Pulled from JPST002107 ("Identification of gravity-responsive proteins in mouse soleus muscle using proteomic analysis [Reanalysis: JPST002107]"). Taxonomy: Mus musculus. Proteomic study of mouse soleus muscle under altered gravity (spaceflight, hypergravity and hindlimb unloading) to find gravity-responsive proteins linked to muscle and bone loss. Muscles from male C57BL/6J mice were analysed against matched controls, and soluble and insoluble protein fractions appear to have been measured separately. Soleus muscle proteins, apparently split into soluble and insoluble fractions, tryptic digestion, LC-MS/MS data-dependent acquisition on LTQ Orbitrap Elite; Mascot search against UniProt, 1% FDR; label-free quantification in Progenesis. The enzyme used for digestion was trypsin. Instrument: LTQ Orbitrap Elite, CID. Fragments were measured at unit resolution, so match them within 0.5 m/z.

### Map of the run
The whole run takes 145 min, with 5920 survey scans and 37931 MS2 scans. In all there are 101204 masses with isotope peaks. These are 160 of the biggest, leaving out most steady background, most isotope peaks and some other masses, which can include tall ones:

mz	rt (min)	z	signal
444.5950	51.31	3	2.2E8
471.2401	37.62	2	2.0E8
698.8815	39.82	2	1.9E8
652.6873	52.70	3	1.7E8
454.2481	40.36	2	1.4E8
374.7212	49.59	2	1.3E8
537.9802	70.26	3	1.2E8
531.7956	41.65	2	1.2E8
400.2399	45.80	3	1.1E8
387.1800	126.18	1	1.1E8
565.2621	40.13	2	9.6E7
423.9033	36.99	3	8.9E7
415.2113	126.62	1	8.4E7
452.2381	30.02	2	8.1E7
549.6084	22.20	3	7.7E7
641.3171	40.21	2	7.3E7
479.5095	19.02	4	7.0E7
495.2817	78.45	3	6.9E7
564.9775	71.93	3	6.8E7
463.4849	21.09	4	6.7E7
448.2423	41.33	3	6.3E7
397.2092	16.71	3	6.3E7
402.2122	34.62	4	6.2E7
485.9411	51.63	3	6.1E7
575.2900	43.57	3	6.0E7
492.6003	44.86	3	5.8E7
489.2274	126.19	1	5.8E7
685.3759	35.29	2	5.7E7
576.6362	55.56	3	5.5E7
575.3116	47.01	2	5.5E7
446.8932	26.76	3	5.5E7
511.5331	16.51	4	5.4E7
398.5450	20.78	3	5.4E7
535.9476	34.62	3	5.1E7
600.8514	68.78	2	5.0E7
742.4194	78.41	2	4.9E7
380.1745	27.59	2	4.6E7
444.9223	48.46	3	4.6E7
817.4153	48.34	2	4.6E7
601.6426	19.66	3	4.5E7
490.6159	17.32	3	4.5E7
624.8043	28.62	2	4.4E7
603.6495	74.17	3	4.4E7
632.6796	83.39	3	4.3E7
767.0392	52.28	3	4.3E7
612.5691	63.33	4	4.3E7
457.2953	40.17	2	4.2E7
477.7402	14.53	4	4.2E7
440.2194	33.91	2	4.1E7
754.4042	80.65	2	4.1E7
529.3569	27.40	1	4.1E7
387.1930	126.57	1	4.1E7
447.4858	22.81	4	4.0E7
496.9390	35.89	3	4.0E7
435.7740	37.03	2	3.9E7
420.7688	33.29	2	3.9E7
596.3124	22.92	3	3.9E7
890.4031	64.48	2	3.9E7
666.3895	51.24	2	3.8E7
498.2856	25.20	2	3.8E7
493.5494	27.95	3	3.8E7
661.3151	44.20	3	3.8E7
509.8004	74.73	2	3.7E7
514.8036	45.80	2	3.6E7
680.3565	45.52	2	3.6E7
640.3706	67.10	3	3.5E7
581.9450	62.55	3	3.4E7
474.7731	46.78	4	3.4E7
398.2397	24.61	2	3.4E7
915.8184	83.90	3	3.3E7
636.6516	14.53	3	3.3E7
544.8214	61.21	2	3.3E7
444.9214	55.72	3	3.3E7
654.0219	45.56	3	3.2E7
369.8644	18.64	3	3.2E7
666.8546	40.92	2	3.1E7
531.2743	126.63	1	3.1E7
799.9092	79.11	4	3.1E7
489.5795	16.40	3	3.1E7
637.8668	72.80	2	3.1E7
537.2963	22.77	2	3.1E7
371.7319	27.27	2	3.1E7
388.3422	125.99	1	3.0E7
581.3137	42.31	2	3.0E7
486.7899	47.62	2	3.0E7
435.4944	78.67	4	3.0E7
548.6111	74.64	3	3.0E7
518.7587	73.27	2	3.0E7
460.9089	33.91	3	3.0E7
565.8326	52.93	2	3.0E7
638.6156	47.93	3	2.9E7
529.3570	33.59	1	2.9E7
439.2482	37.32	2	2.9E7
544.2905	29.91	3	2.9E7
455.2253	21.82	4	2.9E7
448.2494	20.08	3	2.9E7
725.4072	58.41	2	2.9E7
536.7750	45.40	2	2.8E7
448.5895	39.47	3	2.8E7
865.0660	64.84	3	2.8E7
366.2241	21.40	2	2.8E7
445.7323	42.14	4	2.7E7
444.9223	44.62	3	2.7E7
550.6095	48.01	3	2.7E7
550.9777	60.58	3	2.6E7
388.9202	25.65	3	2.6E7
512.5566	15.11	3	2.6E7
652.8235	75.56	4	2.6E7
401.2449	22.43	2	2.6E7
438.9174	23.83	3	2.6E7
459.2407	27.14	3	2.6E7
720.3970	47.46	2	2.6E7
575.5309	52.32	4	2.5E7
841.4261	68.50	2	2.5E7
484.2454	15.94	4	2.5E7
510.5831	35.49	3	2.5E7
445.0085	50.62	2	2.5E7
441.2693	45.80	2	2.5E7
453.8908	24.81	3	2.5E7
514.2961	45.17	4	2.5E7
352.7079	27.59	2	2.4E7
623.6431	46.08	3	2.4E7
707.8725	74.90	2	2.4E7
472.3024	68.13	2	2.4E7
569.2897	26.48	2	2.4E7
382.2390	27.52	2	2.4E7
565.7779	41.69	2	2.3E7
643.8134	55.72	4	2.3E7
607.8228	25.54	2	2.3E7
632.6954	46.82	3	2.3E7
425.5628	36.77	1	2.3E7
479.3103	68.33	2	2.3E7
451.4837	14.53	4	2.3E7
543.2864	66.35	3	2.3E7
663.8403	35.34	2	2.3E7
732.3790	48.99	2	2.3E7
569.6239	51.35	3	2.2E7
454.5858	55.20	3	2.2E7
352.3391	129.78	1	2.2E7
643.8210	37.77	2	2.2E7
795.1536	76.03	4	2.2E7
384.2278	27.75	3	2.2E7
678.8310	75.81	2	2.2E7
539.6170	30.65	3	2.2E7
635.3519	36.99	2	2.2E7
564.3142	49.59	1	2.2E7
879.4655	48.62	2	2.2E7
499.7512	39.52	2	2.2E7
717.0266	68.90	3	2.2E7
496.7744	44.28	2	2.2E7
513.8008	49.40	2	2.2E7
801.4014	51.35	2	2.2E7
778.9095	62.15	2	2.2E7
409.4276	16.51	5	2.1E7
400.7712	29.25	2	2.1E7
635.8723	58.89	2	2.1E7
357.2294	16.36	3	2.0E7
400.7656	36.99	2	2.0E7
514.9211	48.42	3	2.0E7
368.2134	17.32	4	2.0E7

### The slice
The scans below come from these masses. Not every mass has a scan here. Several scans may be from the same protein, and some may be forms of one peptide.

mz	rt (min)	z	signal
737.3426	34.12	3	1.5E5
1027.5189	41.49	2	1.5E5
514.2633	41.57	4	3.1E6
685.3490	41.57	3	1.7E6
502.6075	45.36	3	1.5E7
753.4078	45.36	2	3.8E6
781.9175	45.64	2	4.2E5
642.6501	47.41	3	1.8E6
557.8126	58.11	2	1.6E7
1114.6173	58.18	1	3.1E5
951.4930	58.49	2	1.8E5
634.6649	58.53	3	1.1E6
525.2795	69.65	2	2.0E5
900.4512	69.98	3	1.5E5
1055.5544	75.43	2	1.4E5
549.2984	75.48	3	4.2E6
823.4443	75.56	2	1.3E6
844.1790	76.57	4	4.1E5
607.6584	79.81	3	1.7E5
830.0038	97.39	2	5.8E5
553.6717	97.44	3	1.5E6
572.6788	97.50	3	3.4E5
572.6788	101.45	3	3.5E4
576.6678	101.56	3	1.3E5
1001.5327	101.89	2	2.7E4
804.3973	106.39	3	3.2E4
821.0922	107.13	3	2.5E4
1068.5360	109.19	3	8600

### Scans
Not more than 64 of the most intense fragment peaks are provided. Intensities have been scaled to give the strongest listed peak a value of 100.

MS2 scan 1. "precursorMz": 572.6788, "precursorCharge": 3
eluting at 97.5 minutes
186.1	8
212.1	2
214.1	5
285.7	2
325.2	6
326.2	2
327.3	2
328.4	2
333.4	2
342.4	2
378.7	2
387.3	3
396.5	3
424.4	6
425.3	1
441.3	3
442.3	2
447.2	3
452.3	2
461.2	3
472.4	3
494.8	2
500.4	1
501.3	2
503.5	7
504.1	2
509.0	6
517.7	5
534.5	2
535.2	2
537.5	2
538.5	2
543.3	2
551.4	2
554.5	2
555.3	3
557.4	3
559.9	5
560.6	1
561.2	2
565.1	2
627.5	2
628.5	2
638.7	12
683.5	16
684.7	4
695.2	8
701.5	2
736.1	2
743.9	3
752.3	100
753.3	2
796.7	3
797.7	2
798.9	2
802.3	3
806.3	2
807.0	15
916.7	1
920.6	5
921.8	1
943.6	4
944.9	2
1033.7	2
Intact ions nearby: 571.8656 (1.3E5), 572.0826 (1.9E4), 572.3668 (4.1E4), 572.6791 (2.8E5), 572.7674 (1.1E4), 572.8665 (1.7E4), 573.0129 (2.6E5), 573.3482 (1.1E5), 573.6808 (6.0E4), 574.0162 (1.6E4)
Putative peptide: NVNIFK[+57.0215]FIIPNIVK, 0.75
Identified fragments: {"186.1": "a2", "214.1": "b2", "387.3": "b6++", "424.4": "b4-NH3", "425.3": "b4-NH3 isotope", "441.3": "b4", "472.4": "y8++", "638.7": "y10++", "683.5": "y6", "684.7": "y6 isotope", "695.2": "y11++", "752.3": "y12++", "796.7": "y7", "797.7": "y7 isotope", "920.6": "b7", "921.8": "b7 isotope", "943.6": "y8", "1033.7": "b8"}

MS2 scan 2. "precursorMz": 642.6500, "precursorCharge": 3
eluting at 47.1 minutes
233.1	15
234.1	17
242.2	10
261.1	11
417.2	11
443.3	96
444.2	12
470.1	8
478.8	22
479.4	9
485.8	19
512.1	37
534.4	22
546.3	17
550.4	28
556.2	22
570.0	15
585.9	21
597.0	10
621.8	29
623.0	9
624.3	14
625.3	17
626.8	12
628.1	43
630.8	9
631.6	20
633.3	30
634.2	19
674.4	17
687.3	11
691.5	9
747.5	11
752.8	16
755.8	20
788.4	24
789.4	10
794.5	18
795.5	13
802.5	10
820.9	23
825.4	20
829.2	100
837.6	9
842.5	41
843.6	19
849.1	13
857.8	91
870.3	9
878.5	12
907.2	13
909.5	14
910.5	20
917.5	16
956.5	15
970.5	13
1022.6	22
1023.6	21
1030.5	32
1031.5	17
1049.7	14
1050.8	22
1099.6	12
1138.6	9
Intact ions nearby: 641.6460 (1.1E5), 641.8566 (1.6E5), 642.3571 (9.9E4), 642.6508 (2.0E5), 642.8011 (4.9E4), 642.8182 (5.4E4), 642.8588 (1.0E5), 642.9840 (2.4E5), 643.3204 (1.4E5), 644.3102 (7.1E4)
Putative peptide: [+57.0215]-IVYGHLDDPANQEIER, 0.55; else IVYGH[+57.0215]LDDPANQEIER, 0.10; else IVYGHLD[+57.0215]DPANQEIER, 0.05
Identified fragments (best match): {"242.2": "a2", "417.2": "y3", "478.8": "y8++", "485.8": "b8++", "534.4": "b9++", "546.3": "y4", "570.0": "b10++", "626.8": "b11++", "674.4": "y5", "747.5": "y13++", "788.4": "y6", "789.4": "y6 isotope", "829.2": "y14++", "842.5": "y7-NH3", "843.6": "y7-NH3 isotope", "878.5": "y15++", "956.5": "y8", "970.5": "b8", "1138.6": "b10"}

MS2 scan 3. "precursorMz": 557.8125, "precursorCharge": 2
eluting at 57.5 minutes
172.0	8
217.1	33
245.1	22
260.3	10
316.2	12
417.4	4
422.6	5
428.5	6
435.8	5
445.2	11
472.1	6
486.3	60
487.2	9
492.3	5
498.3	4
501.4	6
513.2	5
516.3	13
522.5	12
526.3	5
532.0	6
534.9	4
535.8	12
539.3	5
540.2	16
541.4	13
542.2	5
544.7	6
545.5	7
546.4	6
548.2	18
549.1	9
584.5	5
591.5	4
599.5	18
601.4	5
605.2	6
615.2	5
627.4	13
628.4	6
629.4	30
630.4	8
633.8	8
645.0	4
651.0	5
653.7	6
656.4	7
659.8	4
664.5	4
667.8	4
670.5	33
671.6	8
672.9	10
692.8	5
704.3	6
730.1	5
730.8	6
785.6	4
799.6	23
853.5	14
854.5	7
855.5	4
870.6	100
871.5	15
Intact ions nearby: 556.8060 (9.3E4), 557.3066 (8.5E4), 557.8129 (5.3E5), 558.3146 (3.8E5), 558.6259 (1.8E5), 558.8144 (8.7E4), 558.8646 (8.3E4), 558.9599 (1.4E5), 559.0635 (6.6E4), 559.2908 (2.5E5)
Putative peptide: MIAEAIPELK, 0.99
Identified fragments: {"217.1": "a2", "245.1": "b2", "260.3": "y2", "316.2": "b3", "417.4": "a4", "435.8": "y8++", "445.2": "b4", "486.3": "y4", "487.2": "y4 isotope", "492.3": "y9++", "498.3": "b5-H2O", "516.3": "b5", "599.5": "y5", "601.4": "a6", "629.4": "b6", "630.4": "b6 isotope", "670.5": "y6", "671.6": "y6 isotope", "799.6": "y7", "853.5": "y8-NH3", "854.5": "y8-NH3 isotope", "870.6": "y8", "871.5": "y8 isotope"}

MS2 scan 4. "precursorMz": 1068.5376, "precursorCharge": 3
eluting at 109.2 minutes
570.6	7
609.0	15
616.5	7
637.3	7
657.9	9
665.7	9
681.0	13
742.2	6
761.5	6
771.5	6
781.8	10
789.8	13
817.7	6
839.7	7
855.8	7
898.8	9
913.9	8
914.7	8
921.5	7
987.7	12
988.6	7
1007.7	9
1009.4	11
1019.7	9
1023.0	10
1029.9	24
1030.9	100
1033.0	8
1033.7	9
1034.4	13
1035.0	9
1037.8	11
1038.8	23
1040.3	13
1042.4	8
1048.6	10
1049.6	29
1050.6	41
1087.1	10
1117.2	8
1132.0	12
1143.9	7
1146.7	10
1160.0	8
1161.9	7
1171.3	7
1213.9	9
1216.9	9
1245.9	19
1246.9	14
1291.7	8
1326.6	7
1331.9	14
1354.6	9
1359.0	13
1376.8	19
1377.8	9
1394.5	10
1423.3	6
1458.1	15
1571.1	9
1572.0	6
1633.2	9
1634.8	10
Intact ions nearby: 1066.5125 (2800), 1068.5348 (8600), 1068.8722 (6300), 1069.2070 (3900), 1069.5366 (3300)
Putative peptide: DGYAQILRDVGGIVLANAC[+57.0215]GPC[+57.0215]IGQWDRK via the M+1 peak, 0.98
Identified fragments: {"609.0": "y10++", "761.5": "b7", "781.8": "y13++", "789.8": "y6", "1023.0": "b20++", "1033.0": "b9", "1132.0": "b10", "1143.9": "y21++", "1160.0": "y9", "1216.9": "y10", "1245.9": "b12", "1246.9": "b12 isotope", "1359.0": "b13", "1376.8": "y11", "1377.8": "y11 isotope", "1458.1": "b14", "1571.1": "b15", "1572.0": "b15 isotope", "1633.2": "y14"}

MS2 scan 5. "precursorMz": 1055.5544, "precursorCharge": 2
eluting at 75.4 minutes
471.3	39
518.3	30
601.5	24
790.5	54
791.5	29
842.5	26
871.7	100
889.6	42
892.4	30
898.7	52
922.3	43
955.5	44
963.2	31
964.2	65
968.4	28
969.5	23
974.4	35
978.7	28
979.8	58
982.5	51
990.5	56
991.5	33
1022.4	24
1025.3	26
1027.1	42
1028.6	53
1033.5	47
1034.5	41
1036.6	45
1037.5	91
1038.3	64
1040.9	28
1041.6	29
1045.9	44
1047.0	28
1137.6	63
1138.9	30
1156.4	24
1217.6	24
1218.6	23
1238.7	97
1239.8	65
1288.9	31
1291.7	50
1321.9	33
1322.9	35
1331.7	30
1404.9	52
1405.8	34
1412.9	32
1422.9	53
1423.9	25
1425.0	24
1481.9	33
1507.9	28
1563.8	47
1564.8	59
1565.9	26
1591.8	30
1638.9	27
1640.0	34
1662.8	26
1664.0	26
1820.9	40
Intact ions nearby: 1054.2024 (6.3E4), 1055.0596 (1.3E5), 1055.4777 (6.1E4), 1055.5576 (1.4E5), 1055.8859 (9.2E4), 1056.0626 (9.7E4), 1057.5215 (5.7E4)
Putative peptide: RAKDINQEVYNFLATAGAK via the M+1 peak, 0.40
Identified fragments: {"471.3": "b4", "518.3": "y6", "892.4": "y9", "955.5": "b8", "1036.6": "b9-H2O", "1045.9": "precursor-H2O++", "1217.6": "b10", "1218.6": "b10 isotope", "1331.7": "b11", "1507.9": "y14-H2O", "1591.8": "b13", "1638.9": "y15", "1662.8": "b14"}

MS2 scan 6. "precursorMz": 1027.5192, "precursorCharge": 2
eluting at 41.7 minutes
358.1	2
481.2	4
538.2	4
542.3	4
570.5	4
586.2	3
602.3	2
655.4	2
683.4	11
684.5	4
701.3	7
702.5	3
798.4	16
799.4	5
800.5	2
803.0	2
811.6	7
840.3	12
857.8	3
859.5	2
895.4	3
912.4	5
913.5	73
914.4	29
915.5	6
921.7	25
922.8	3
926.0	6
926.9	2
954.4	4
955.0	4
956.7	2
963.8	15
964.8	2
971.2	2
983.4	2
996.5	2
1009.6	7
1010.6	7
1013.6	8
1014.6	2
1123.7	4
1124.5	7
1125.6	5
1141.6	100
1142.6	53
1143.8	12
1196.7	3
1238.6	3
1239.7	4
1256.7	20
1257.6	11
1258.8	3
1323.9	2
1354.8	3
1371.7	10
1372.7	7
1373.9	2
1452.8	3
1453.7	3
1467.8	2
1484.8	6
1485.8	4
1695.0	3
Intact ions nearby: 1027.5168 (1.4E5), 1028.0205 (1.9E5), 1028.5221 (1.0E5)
Putative peptide: IVYGHLDDPANQEIERGK, 0.99
Identified fragments: {"542.3": "a5", "570.5": "b5", "602.3": "y5", "655.4": "a6", "683.4": "b6", "684.5": "b6 isotope", "798.4": "b7", "799.4": "b7 isotope", "811.6": "y14++", "840.3": "y15++", "859.5": "y7", "895.4": "b8-H2O", "913.5": "b8", "914.4": "b8 isotope", "921.7": "y16++", "1010.6": "b9", "1123.7": "y10-H2O", "1124.5": "y10-NH3", "1125.6": "y10-NH3 isotope", "1141.6": "y10", "1142.6": "y10 isotope", "1238.6": "y11-H2O", "1239.7": "y11-NH3", "1256.7": "y11", "1257.6": "y11 isotope", "1371.7": "y12", "1372.7": "y12 isotope", "1452.8": "b13", "1453.7": "b13 isotope", "1467.8": "y13-NH3", "1484.8": "y13", "1485.8": "y13 isotope", "1695.0": "b15"}

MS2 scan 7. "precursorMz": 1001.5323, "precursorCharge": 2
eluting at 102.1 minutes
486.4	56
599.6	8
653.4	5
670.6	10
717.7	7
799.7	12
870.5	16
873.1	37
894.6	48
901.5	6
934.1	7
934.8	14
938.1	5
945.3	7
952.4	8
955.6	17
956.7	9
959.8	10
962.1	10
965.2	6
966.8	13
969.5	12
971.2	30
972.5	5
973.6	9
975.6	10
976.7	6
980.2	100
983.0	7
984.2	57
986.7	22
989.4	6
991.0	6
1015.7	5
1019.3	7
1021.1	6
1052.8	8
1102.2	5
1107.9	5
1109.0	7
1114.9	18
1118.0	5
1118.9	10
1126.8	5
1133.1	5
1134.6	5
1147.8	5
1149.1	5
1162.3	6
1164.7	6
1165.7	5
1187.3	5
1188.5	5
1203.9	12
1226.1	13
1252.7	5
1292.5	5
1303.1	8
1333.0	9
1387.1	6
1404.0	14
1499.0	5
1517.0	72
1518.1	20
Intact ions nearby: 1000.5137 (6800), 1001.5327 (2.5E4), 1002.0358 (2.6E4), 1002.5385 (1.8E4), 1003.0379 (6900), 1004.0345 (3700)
Putative peptide: ITPFEEK[+43.0058]MIAEAIPELK, 0.40; else [+43.0058]-ITPFEEKMIAEAIPELK, 0.40
Identified fragments (best match): {"486.4": "y4", "599.6": "y5", "670.6": "y6", "717.7": "b6", "799.7": "y7", "870.5": "y8 or b7-H2O", "894.6": "y15++", "945.3": "y16++", "966.8": "y9-NH3", "1114.9": "y10", "1203.9": "b10", "1333.0": "b11", "1404.0": "b12", "1499.0": "b13-H2O", "1517.0": "b13", "1518.1": "b13 isotope"}

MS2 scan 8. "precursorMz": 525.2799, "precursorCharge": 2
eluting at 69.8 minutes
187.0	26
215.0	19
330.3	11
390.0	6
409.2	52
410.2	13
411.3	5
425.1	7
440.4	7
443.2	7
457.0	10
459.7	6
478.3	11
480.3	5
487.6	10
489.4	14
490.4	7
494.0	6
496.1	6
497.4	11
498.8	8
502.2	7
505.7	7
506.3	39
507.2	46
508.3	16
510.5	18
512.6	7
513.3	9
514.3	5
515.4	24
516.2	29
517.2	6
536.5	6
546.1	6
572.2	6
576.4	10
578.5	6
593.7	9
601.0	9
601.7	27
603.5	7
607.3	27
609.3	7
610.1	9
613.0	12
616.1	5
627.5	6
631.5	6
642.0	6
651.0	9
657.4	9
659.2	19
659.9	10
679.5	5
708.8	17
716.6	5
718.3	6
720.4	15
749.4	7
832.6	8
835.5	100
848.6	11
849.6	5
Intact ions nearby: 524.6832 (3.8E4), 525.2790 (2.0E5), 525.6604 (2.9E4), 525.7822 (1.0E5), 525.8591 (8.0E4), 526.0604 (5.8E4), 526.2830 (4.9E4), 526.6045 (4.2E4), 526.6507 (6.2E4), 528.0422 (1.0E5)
Putative peptide: DVDLEFLAK, 0.99
Identified fragments: {"187.0": "a2", "215.0": "b2", "330.3": "b3", "409.2": "y7-H2O++", "425.1": "b4-H2O", "443.2": "b4", "478.3": "y4", "516.2": "precursor-H2O++", "572.2": "b5", "607.3": "y5", "720.4": "y6", "835.5": "y7"}

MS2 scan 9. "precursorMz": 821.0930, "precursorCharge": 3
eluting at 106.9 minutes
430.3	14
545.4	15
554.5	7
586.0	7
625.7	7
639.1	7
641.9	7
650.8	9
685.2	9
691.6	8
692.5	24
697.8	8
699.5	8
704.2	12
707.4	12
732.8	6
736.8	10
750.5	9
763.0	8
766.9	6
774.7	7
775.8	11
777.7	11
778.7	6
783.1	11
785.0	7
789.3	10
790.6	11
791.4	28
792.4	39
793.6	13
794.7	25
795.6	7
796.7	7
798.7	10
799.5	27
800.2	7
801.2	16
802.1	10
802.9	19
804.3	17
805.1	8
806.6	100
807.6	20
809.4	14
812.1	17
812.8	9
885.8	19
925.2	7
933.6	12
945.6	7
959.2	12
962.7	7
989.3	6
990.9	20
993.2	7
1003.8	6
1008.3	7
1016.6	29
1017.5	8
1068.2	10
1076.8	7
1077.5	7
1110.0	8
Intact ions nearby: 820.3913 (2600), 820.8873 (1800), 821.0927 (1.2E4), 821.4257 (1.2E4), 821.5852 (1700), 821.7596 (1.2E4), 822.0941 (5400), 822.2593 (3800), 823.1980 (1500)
Putative peptide: LKGADPEETILNAFK[+43.0058]VFDPEGK, 0.40
Identified fragments: {"430.3": "y4", "545.4": "y5", "692.5": "y6", "750.5": "b14++", "791.4": "y7", "885.8": "b16++", "945.6": "y8-NH3", "959.2": "b17++", "962.7": "y8", "989.3": "y17++", "1016.6": "b18++"}

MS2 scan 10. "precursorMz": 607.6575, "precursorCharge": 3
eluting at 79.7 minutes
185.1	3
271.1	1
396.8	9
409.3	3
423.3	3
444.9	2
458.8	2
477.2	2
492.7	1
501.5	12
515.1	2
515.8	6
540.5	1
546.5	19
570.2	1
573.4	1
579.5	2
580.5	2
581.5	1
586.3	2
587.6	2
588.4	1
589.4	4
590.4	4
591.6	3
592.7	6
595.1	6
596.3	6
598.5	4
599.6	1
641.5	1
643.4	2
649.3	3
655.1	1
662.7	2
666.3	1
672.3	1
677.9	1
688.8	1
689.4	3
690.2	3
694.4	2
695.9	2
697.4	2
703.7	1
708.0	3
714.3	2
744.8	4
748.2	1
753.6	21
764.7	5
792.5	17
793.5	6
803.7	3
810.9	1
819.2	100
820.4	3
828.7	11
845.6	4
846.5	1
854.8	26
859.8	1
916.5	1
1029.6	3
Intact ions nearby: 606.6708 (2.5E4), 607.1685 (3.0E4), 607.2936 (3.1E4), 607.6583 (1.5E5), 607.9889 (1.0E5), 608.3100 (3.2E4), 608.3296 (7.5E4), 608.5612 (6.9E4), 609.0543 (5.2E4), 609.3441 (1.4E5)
Putative peptide: K[+57.0215]SADTLWGIQKELQF, 0.25; else [+57.0215]-KSADTLWGIQKELQF, 0.25; else KSAD[+57.0215]TLWGIQKELQF, 0.15
Identified fragments (best match): {"396.8": "y6++", "708.0": "b12++", "764.7": "b13++", "792.5": "y6", "793.5": "y6 isotope", "828.7": "b14++", "1029.6": "b9"}

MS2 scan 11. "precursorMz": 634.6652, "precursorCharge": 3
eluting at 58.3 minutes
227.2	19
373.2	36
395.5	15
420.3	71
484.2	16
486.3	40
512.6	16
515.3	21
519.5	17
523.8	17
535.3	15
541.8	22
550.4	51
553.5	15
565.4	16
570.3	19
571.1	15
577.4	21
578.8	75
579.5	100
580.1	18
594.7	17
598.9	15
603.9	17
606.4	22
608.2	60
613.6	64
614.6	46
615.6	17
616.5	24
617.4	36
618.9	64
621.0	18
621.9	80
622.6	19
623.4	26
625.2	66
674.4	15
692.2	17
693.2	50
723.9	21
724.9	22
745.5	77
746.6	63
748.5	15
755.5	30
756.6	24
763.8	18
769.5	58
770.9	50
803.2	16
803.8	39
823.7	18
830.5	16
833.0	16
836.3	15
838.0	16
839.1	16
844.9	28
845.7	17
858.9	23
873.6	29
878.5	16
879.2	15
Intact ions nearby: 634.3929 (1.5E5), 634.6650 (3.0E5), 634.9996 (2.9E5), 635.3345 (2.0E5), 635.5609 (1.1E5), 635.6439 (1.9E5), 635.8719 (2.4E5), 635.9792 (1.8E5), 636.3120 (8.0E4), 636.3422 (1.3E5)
Putative peptide: ANVKGYLGPEQLPDC[+57.0215]LK, 0.98
Identified fragments: {"420.3": "y3", "535.3": "y4", "550.4": "y9++", "578.8": "y10++", "745.5": "y6", "873.6": "y7", "878.5": "b16++"}

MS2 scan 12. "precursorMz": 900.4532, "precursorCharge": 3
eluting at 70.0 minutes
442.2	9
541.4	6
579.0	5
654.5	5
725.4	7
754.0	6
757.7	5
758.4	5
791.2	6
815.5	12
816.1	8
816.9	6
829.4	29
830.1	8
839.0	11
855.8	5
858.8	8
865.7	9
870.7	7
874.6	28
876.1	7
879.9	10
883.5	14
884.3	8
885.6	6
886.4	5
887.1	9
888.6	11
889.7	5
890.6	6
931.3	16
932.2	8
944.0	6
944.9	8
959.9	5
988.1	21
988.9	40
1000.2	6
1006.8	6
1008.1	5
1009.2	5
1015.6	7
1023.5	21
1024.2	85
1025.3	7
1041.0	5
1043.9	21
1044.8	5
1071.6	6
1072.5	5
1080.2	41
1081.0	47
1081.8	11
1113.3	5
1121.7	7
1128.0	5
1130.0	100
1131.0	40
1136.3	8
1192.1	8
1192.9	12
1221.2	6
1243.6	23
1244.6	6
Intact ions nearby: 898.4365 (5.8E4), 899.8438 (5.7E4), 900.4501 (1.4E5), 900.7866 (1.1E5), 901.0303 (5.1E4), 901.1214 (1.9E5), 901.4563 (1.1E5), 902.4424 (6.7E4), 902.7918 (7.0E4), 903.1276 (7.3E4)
Putative peptide: DVGGIVLANAC[+57.0215]GPC[+57.0215]IGQWDRK[+57.0215]DIK, 0.20; else DVGGIVLANAC[+57.0215]GPC[+57.0215]IGQWDRKDIK[+57.0215], 0.05; else DVGGIVLANAC[+57.0215]GPC[+57.0215]IGQWD[+57.0215]RKDIK, 0.05; else DVGGIVLANAC[+57.0215]GPC[+57.0215]IGQWDRKD[+57.0215]IK, 0.05
Identified fragments (best match): {"442.2": "b5", "541.4": "b6", "654.5": "b7", "725.4": "b8", "815.5": "y13++", "829.4": "y22+++", "931.3": "y15++", "988.1": "y16++", "1023.5": "y17++", "1080.2": "y18++", "1130.0": "y19++"}

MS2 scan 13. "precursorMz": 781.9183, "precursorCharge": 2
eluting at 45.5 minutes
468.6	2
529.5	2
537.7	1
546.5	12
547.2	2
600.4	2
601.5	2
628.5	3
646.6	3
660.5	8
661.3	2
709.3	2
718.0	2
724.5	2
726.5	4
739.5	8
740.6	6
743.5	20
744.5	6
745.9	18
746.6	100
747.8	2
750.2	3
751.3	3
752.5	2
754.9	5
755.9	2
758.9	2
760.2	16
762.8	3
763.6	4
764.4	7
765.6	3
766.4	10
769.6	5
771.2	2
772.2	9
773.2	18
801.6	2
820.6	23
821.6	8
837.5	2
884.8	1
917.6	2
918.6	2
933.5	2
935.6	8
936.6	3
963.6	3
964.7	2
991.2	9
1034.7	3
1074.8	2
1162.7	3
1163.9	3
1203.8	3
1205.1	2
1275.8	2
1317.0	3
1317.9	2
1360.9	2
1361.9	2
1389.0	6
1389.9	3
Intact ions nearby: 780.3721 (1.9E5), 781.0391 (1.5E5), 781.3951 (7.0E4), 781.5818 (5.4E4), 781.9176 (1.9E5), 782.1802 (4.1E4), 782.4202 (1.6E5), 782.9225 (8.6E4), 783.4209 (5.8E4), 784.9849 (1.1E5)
Putative peptide: [+57.0215]-ATIERDGYAQILR, 0.75; else ATIE[+57.0215]RDGYAQILR, 0.10
Identified fragments (best match): {"529.5": "y4", "546.5": "y9++", "628.5": "b5", "726.5": "b6-NH3", "743.5": "b6", "744.5": "b6 isotope", "746.6": "y6-NH3", "763.6": "y6", "773.2": "precursor-H2O++", "820.6": "y7", "821.6": "y7 isotope", "917.6": "y8-H2O", "935.6": "y8", "936.6": "y8 isotope", "963.6": "b8", "964.7": "b8 isotope", "1034.7": "b9", "1162.7": "b10", "1163.9": "b10 isotope", "1203.8": "y10-NH3", "1275.8": "b11", "1360.9": "a12", "1389.0": "b12", "1389.9": "b12 isotope"}

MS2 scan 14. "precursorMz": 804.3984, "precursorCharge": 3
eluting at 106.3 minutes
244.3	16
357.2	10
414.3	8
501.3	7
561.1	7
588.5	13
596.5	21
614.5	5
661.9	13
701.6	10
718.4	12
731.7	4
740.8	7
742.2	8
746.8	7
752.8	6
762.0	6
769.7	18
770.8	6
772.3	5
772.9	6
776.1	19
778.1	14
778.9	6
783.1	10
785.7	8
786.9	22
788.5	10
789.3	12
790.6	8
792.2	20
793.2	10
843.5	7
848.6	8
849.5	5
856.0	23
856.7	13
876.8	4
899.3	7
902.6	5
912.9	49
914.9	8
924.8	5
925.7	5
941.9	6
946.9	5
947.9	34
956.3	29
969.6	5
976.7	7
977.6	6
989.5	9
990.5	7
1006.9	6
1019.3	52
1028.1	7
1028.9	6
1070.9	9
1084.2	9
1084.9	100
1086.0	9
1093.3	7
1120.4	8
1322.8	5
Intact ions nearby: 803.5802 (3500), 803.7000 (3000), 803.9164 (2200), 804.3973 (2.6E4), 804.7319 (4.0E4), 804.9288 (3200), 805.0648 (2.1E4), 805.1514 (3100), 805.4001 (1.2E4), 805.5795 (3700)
Putative peptide: [+57.0215]-VAM[+15.9949]QDATAQMAMLQFISSGLPK, 0.35; else VAM[+15.9949]QD[+57.0215]ATAQMAMLQFISSGLPK, 0.15
Identified fragments (best match): {"244.3": "y2", "357.2": "y3", "414.3": "y4", "501.3": "y5", "588.5": "y6", "596.5": "b11++", "661.9": "b12++", "701.6": "y7", "718.4": "b13++", "776.1": "y14++", "790.6": "b7", "843.5": "b8-H2O", "848.6": "y8", "849.5": "y8 isotope", "856.0": "b15++", "912.9": "b16++", "956.3": "b17++", "976.7": "y9", "989.5": "b9", "1019.3": "y19++", "1028.1": "b19++", "1084.9": "b20++", "1120.4": "b10", "1322.8": "b12"}

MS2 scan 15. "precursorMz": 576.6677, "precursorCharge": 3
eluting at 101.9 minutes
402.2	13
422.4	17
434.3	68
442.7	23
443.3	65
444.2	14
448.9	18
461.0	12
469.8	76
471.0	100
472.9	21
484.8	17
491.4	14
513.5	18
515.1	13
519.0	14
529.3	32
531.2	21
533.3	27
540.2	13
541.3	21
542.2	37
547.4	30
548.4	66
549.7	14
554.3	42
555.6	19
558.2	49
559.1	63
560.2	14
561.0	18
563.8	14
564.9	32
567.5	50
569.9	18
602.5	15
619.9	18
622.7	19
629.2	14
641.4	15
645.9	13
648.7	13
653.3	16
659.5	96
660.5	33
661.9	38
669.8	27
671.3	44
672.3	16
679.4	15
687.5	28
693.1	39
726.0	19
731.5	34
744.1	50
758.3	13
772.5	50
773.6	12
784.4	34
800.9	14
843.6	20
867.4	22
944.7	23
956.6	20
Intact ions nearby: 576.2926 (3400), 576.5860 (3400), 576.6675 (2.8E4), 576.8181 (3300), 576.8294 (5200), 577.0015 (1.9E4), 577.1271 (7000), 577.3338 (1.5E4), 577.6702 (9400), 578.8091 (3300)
Putative peptide: QLEDE[+57.0215]LVSLQKKLK, 0.15; else QLED[+57.0215]ELVSLQKKLK, 0.10
Identified fragments (best match): {"442.7": "b7++", "529.3": "y9++", "671.3": "b11++", "679.4": "y11++", "744.1": "y12++"}

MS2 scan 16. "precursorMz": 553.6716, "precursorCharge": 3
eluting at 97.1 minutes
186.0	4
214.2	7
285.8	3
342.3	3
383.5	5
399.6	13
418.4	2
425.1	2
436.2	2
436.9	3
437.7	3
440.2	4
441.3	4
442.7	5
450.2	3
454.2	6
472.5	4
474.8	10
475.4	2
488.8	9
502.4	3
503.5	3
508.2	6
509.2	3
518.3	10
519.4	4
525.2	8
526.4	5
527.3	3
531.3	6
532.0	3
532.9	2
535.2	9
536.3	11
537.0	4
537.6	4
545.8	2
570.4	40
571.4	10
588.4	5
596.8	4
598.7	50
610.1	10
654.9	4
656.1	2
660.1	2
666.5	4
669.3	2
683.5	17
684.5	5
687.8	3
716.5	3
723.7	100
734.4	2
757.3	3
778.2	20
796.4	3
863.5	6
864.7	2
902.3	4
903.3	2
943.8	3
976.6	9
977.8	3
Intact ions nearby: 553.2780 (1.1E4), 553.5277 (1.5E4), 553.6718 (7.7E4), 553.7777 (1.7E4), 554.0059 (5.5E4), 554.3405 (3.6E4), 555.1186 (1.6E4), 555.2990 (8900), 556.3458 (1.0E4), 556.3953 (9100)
Putative peptide: NVNIFKFIIPNIVK, 0.99
Identified fragments: {"214.2": "b2", "441.3": "b4", "472.5": "y8++", "488.8": "b8++", "536.3": "y9++ or b9-H2O++", "570.4": "y5", "571.4": "y5 isotope", "588.4": "b5", "610.1": "y10++", "683.5": "y6", "684.5": "y6 isotope", "716.5": "b6", "723.7": "y12++", "863.5": "b7", "864.7": "b7 isotope", "943.8": "y8", "976.6": "b8"}

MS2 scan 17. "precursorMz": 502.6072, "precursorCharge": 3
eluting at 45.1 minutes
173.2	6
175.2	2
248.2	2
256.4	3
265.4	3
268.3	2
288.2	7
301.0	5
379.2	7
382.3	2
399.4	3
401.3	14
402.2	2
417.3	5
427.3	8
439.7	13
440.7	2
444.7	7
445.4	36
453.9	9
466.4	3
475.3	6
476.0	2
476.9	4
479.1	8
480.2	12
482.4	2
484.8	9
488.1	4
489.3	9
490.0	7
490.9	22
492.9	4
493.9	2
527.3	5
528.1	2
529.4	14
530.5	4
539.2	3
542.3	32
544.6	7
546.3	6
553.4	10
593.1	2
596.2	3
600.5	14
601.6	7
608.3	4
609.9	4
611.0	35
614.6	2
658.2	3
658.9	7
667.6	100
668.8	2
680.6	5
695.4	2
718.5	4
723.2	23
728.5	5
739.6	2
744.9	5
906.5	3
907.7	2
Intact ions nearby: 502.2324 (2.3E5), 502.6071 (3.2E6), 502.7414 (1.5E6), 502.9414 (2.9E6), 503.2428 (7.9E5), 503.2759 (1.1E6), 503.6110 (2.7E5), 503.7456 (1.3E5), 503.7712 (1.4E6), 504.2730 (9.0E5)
Putative peptide: ATIERDGYAQILR, 0.99
Identified fragments: {"173.2": "b2", "175.2": "y1", "288.2": "y2", "382.3": "y6++", "401.3": "y3", "402.2": "y3 isotope", "439.7": "y11-H2O+++ or y11-NH3+++", "445.4": "y11+++ or b8-NH3++", "453.9": "b8++", "480.2": "b9-H2O++", "489.3": "b9++", "529.4": "y4", "530.5": "y4 isotope", "546.3": "y9++", "553.4": "b5-H2O or b10++", "600.5": "y5", "609.9": "b11++", "611.0": "y10++", "667.6": "y11++", "906.5": "b8", "907.7": "b8 isotope"}

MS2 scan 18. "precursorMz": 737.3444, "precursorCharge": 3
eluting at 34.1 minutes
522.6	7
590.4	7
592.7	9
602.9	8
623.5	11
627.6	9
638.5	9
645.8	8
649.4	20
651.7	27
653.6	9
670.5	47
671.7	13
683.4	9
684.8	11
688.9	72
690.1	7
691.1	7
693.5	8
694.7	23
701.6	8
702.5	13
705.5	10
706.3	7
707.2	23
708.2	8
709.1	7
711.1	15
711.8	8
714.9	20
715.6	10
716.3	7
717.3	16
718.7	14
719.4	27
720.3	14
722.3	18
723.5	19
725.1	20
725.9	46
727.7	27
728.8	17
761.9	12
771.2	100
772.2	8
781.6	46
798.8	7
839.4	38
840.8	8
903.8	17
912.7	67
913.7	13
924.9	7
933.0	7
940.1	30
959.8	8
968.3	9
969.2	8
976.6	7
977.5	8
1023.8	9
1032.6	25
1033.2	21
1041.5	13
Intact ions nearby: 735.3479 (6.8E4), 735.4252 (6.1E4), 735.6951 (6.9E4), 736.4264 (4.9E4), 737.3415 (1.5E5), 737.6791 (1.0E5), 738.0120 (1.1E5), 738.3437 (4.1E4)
Putative peptide: no confident match

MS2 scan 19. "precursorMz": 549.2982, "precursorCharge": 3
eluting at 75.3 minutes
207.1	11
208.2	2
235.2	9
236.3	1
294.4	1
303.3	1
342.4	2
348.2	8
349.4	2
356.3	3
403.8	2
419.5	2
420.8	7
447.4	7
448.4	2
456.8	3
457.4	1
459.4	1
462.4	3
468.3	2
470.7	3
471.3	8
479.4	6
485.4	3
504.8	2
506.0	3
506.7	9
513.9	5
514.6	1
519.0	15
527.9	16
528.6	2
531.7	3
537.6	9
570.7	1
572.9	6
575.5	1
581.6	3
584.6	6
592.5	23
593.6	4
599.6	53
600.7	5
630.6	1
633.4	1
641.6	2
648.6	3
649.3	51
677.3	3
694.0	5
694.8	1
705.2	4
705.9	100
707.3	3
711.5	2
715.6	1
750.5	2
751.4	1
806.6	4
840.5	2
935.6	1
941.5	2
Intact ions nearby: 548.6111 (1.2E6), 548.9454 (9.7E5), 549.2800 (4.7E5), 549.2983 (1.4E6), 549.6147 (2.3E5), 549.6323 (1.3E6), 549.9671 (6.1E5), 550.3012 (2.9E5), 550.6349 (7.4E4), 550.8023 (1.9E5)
Putative peptide: LKGADPEETILNAFK, 0.99
Identified fragments: {"356.3": "b7++", "403.8": "y7++", "420.8": "b8++", "471.3": "b9++", "479.4": "y4", "485.4": "b5", "519.0": "b10-H2O++", "527.9": "b10++", "581.6": "y10++", "584.6": "b11++", "592.5": "y5", "593.6": "y5 isotope", "694.0": "y13-H2O++", "711.5": "b7", "750.5": "b14++", "806.6": "y7", "840.5": "b8", "935.6": "y8", "941.5": "b9"}

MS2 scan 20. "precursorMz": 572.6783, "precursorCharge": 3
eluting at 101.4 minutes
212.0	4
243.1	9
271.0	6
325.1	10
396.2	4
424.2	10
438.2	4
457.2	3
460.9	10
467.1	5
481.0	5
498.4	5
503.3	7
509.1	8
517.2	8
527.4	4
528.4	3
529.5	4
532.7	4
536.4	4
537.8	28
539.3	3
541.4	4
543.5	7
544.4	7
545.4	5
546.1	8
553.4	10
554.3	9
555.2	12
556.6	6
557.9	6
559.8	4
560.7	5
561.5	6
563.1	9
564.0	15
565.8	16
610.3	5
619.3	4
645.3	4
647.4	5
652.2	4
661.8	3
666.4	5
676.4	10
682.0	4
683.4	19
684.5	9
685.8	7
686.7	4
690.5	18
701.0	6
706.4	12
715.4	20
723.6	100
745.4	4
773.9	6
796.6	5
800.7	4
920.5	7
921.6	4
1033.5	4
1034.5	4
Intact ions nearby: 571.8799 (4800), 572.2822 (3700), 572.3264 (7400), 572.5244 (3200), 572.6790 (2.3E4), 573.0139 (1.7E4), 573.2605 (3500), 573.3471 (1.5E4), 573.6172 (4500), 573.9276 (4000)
Against scan 16, the neutral mass is about 57.02 Da heavier. The peaks in common include that scan's y6 and y12++. Moved by the same mass, divided by the ion's charge: that scan's b4 to 498.4, b5 to 645.3, b7 to 920.5, b8 to 1033.5, b8++ to 517.2.
Putative peptide: [+57.0215]-NVNIFKFIIPNIVK, 0.70
Identified fragments: {"243.1": "a2", "460.9": "b7++", "498.4": "b4", "517.2": "b8++", "536.4": "y9++", "553.4": "y5-NH3", "645.3": "b5", "683.4": "y6", "684.5": "y6 isotope", "723.6": "y12++", "796.6": "y7", "920.5": "b7", "921.6": "b7 isotope", "1033.5": "b8"}

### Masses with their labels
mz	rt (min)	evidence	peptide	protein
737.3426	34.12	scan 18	unknown	-
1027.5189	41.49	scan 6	IVYGHLDDPANQEIERGK	Aco2
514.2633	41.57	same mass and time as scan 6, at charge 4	IVYGHLDDPANQEIERGK	Aco2
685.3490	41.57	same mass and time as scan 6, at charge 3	IVYGHLDDPANQEIERGK	Aco2
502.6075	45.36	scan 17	ATIERDGYAQILR	Aco2
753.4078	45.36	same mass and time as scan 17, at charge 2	ATIERDGYAQILR	Aco2
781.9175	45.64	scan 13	[+57.0215]-ATIERDGYAQILR (uncertain)	Aco2, if the peptide is right
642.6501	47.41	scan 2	[+57.0215]-IVYGHLDDPANQEIER (uncertain)	Aco2, if the peptide is right
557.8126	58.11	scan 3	MIAEAIPELK	Mdh2
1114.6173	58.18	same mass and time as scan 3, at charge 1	MIAEAIPELK	Mdh2
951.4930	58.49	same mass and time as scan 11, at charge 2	ANVKGYLGPEQLPDC[+57.0215]LK	Mdh2
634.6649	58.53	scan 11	ANVKGYLGPEQLPDC[+57.0215]LK	Mdh2
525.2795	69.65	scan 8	DVDLEFLAK	Vcp
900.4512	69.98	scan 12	DVGGIVLANAC[+57.0215]GPC[+57.0215]IGQWDRK[+57.0215]DIK (only a guess)	Aco2, if the peptide is right
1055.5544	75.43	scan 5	RAKDINQEVYNFLATAGAK via the M+1 peak (only a guess)	Aco2, if the peptide is right
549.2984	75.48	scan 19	LKGADPEETILNAFK	Myl2
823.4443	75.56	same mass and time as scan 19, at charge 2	LKGADPEETILNAFK	Myl2
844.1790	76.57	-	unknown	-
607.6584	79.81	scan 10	K[+57.0215]SADTLWGIQKELQF (only a guess)	Ldha, if the peptide is right
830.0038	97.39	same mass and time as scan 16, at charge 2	NVNIFKFIIPNIVK	Ldha
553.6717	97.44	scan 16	NVNIFKFIIPNIVK	Ldha
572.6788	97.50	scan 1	NVNIFK[+57.0215]FIIPNIVK (uncertain)	Ldha, if the peptide is right
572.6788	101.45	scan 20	[+57.0215]-NVNIFKFIIPNIVK (uncertain)	Ldha, if the peptide is right
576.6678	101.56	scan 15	QLEDE[+57.0215]LVSLQKKLK (only a guess)	Tpm1, if the peptide is right
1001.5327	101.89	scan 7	ITPFEEK[+43.0058]MIAEAIPELK (only a guess)	Mdh2, if the peptide is right
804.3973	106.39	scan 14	[+57.0215]-VAM[+15.9949]QDATAQMAMLQFISSGLPK (only a guess)	Aco2, if the peptide is right
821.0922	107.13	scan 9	LKGADPEETILNAFK[+43.0058]VFDPEGK (only a guess)	Myl2, if the peptide is right
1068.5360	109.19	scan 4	DGYAQILRDVGGIVLANAC[+57.0215]GPC[+57.0215]IGQWDRK via the M+1 peak	Aco2

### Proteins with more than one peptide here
- Scans 3 and 11: 2 peptides of Malate dehydrogenase, mitochondrial (Mdh2, P08249). These scans cover residues 75-91 and 315-324 of its 338 residues. Scan 7 may belong here too.
- Scans 4, 6 and 17: 3 peptides of Aconitate hydratase, mitochondrial (Aco2, Q99KI0). These scans cover residues 69-86 and 425-458 of its 780 residues. Scans 2, 5, 12, 13 and 14 may belong here too.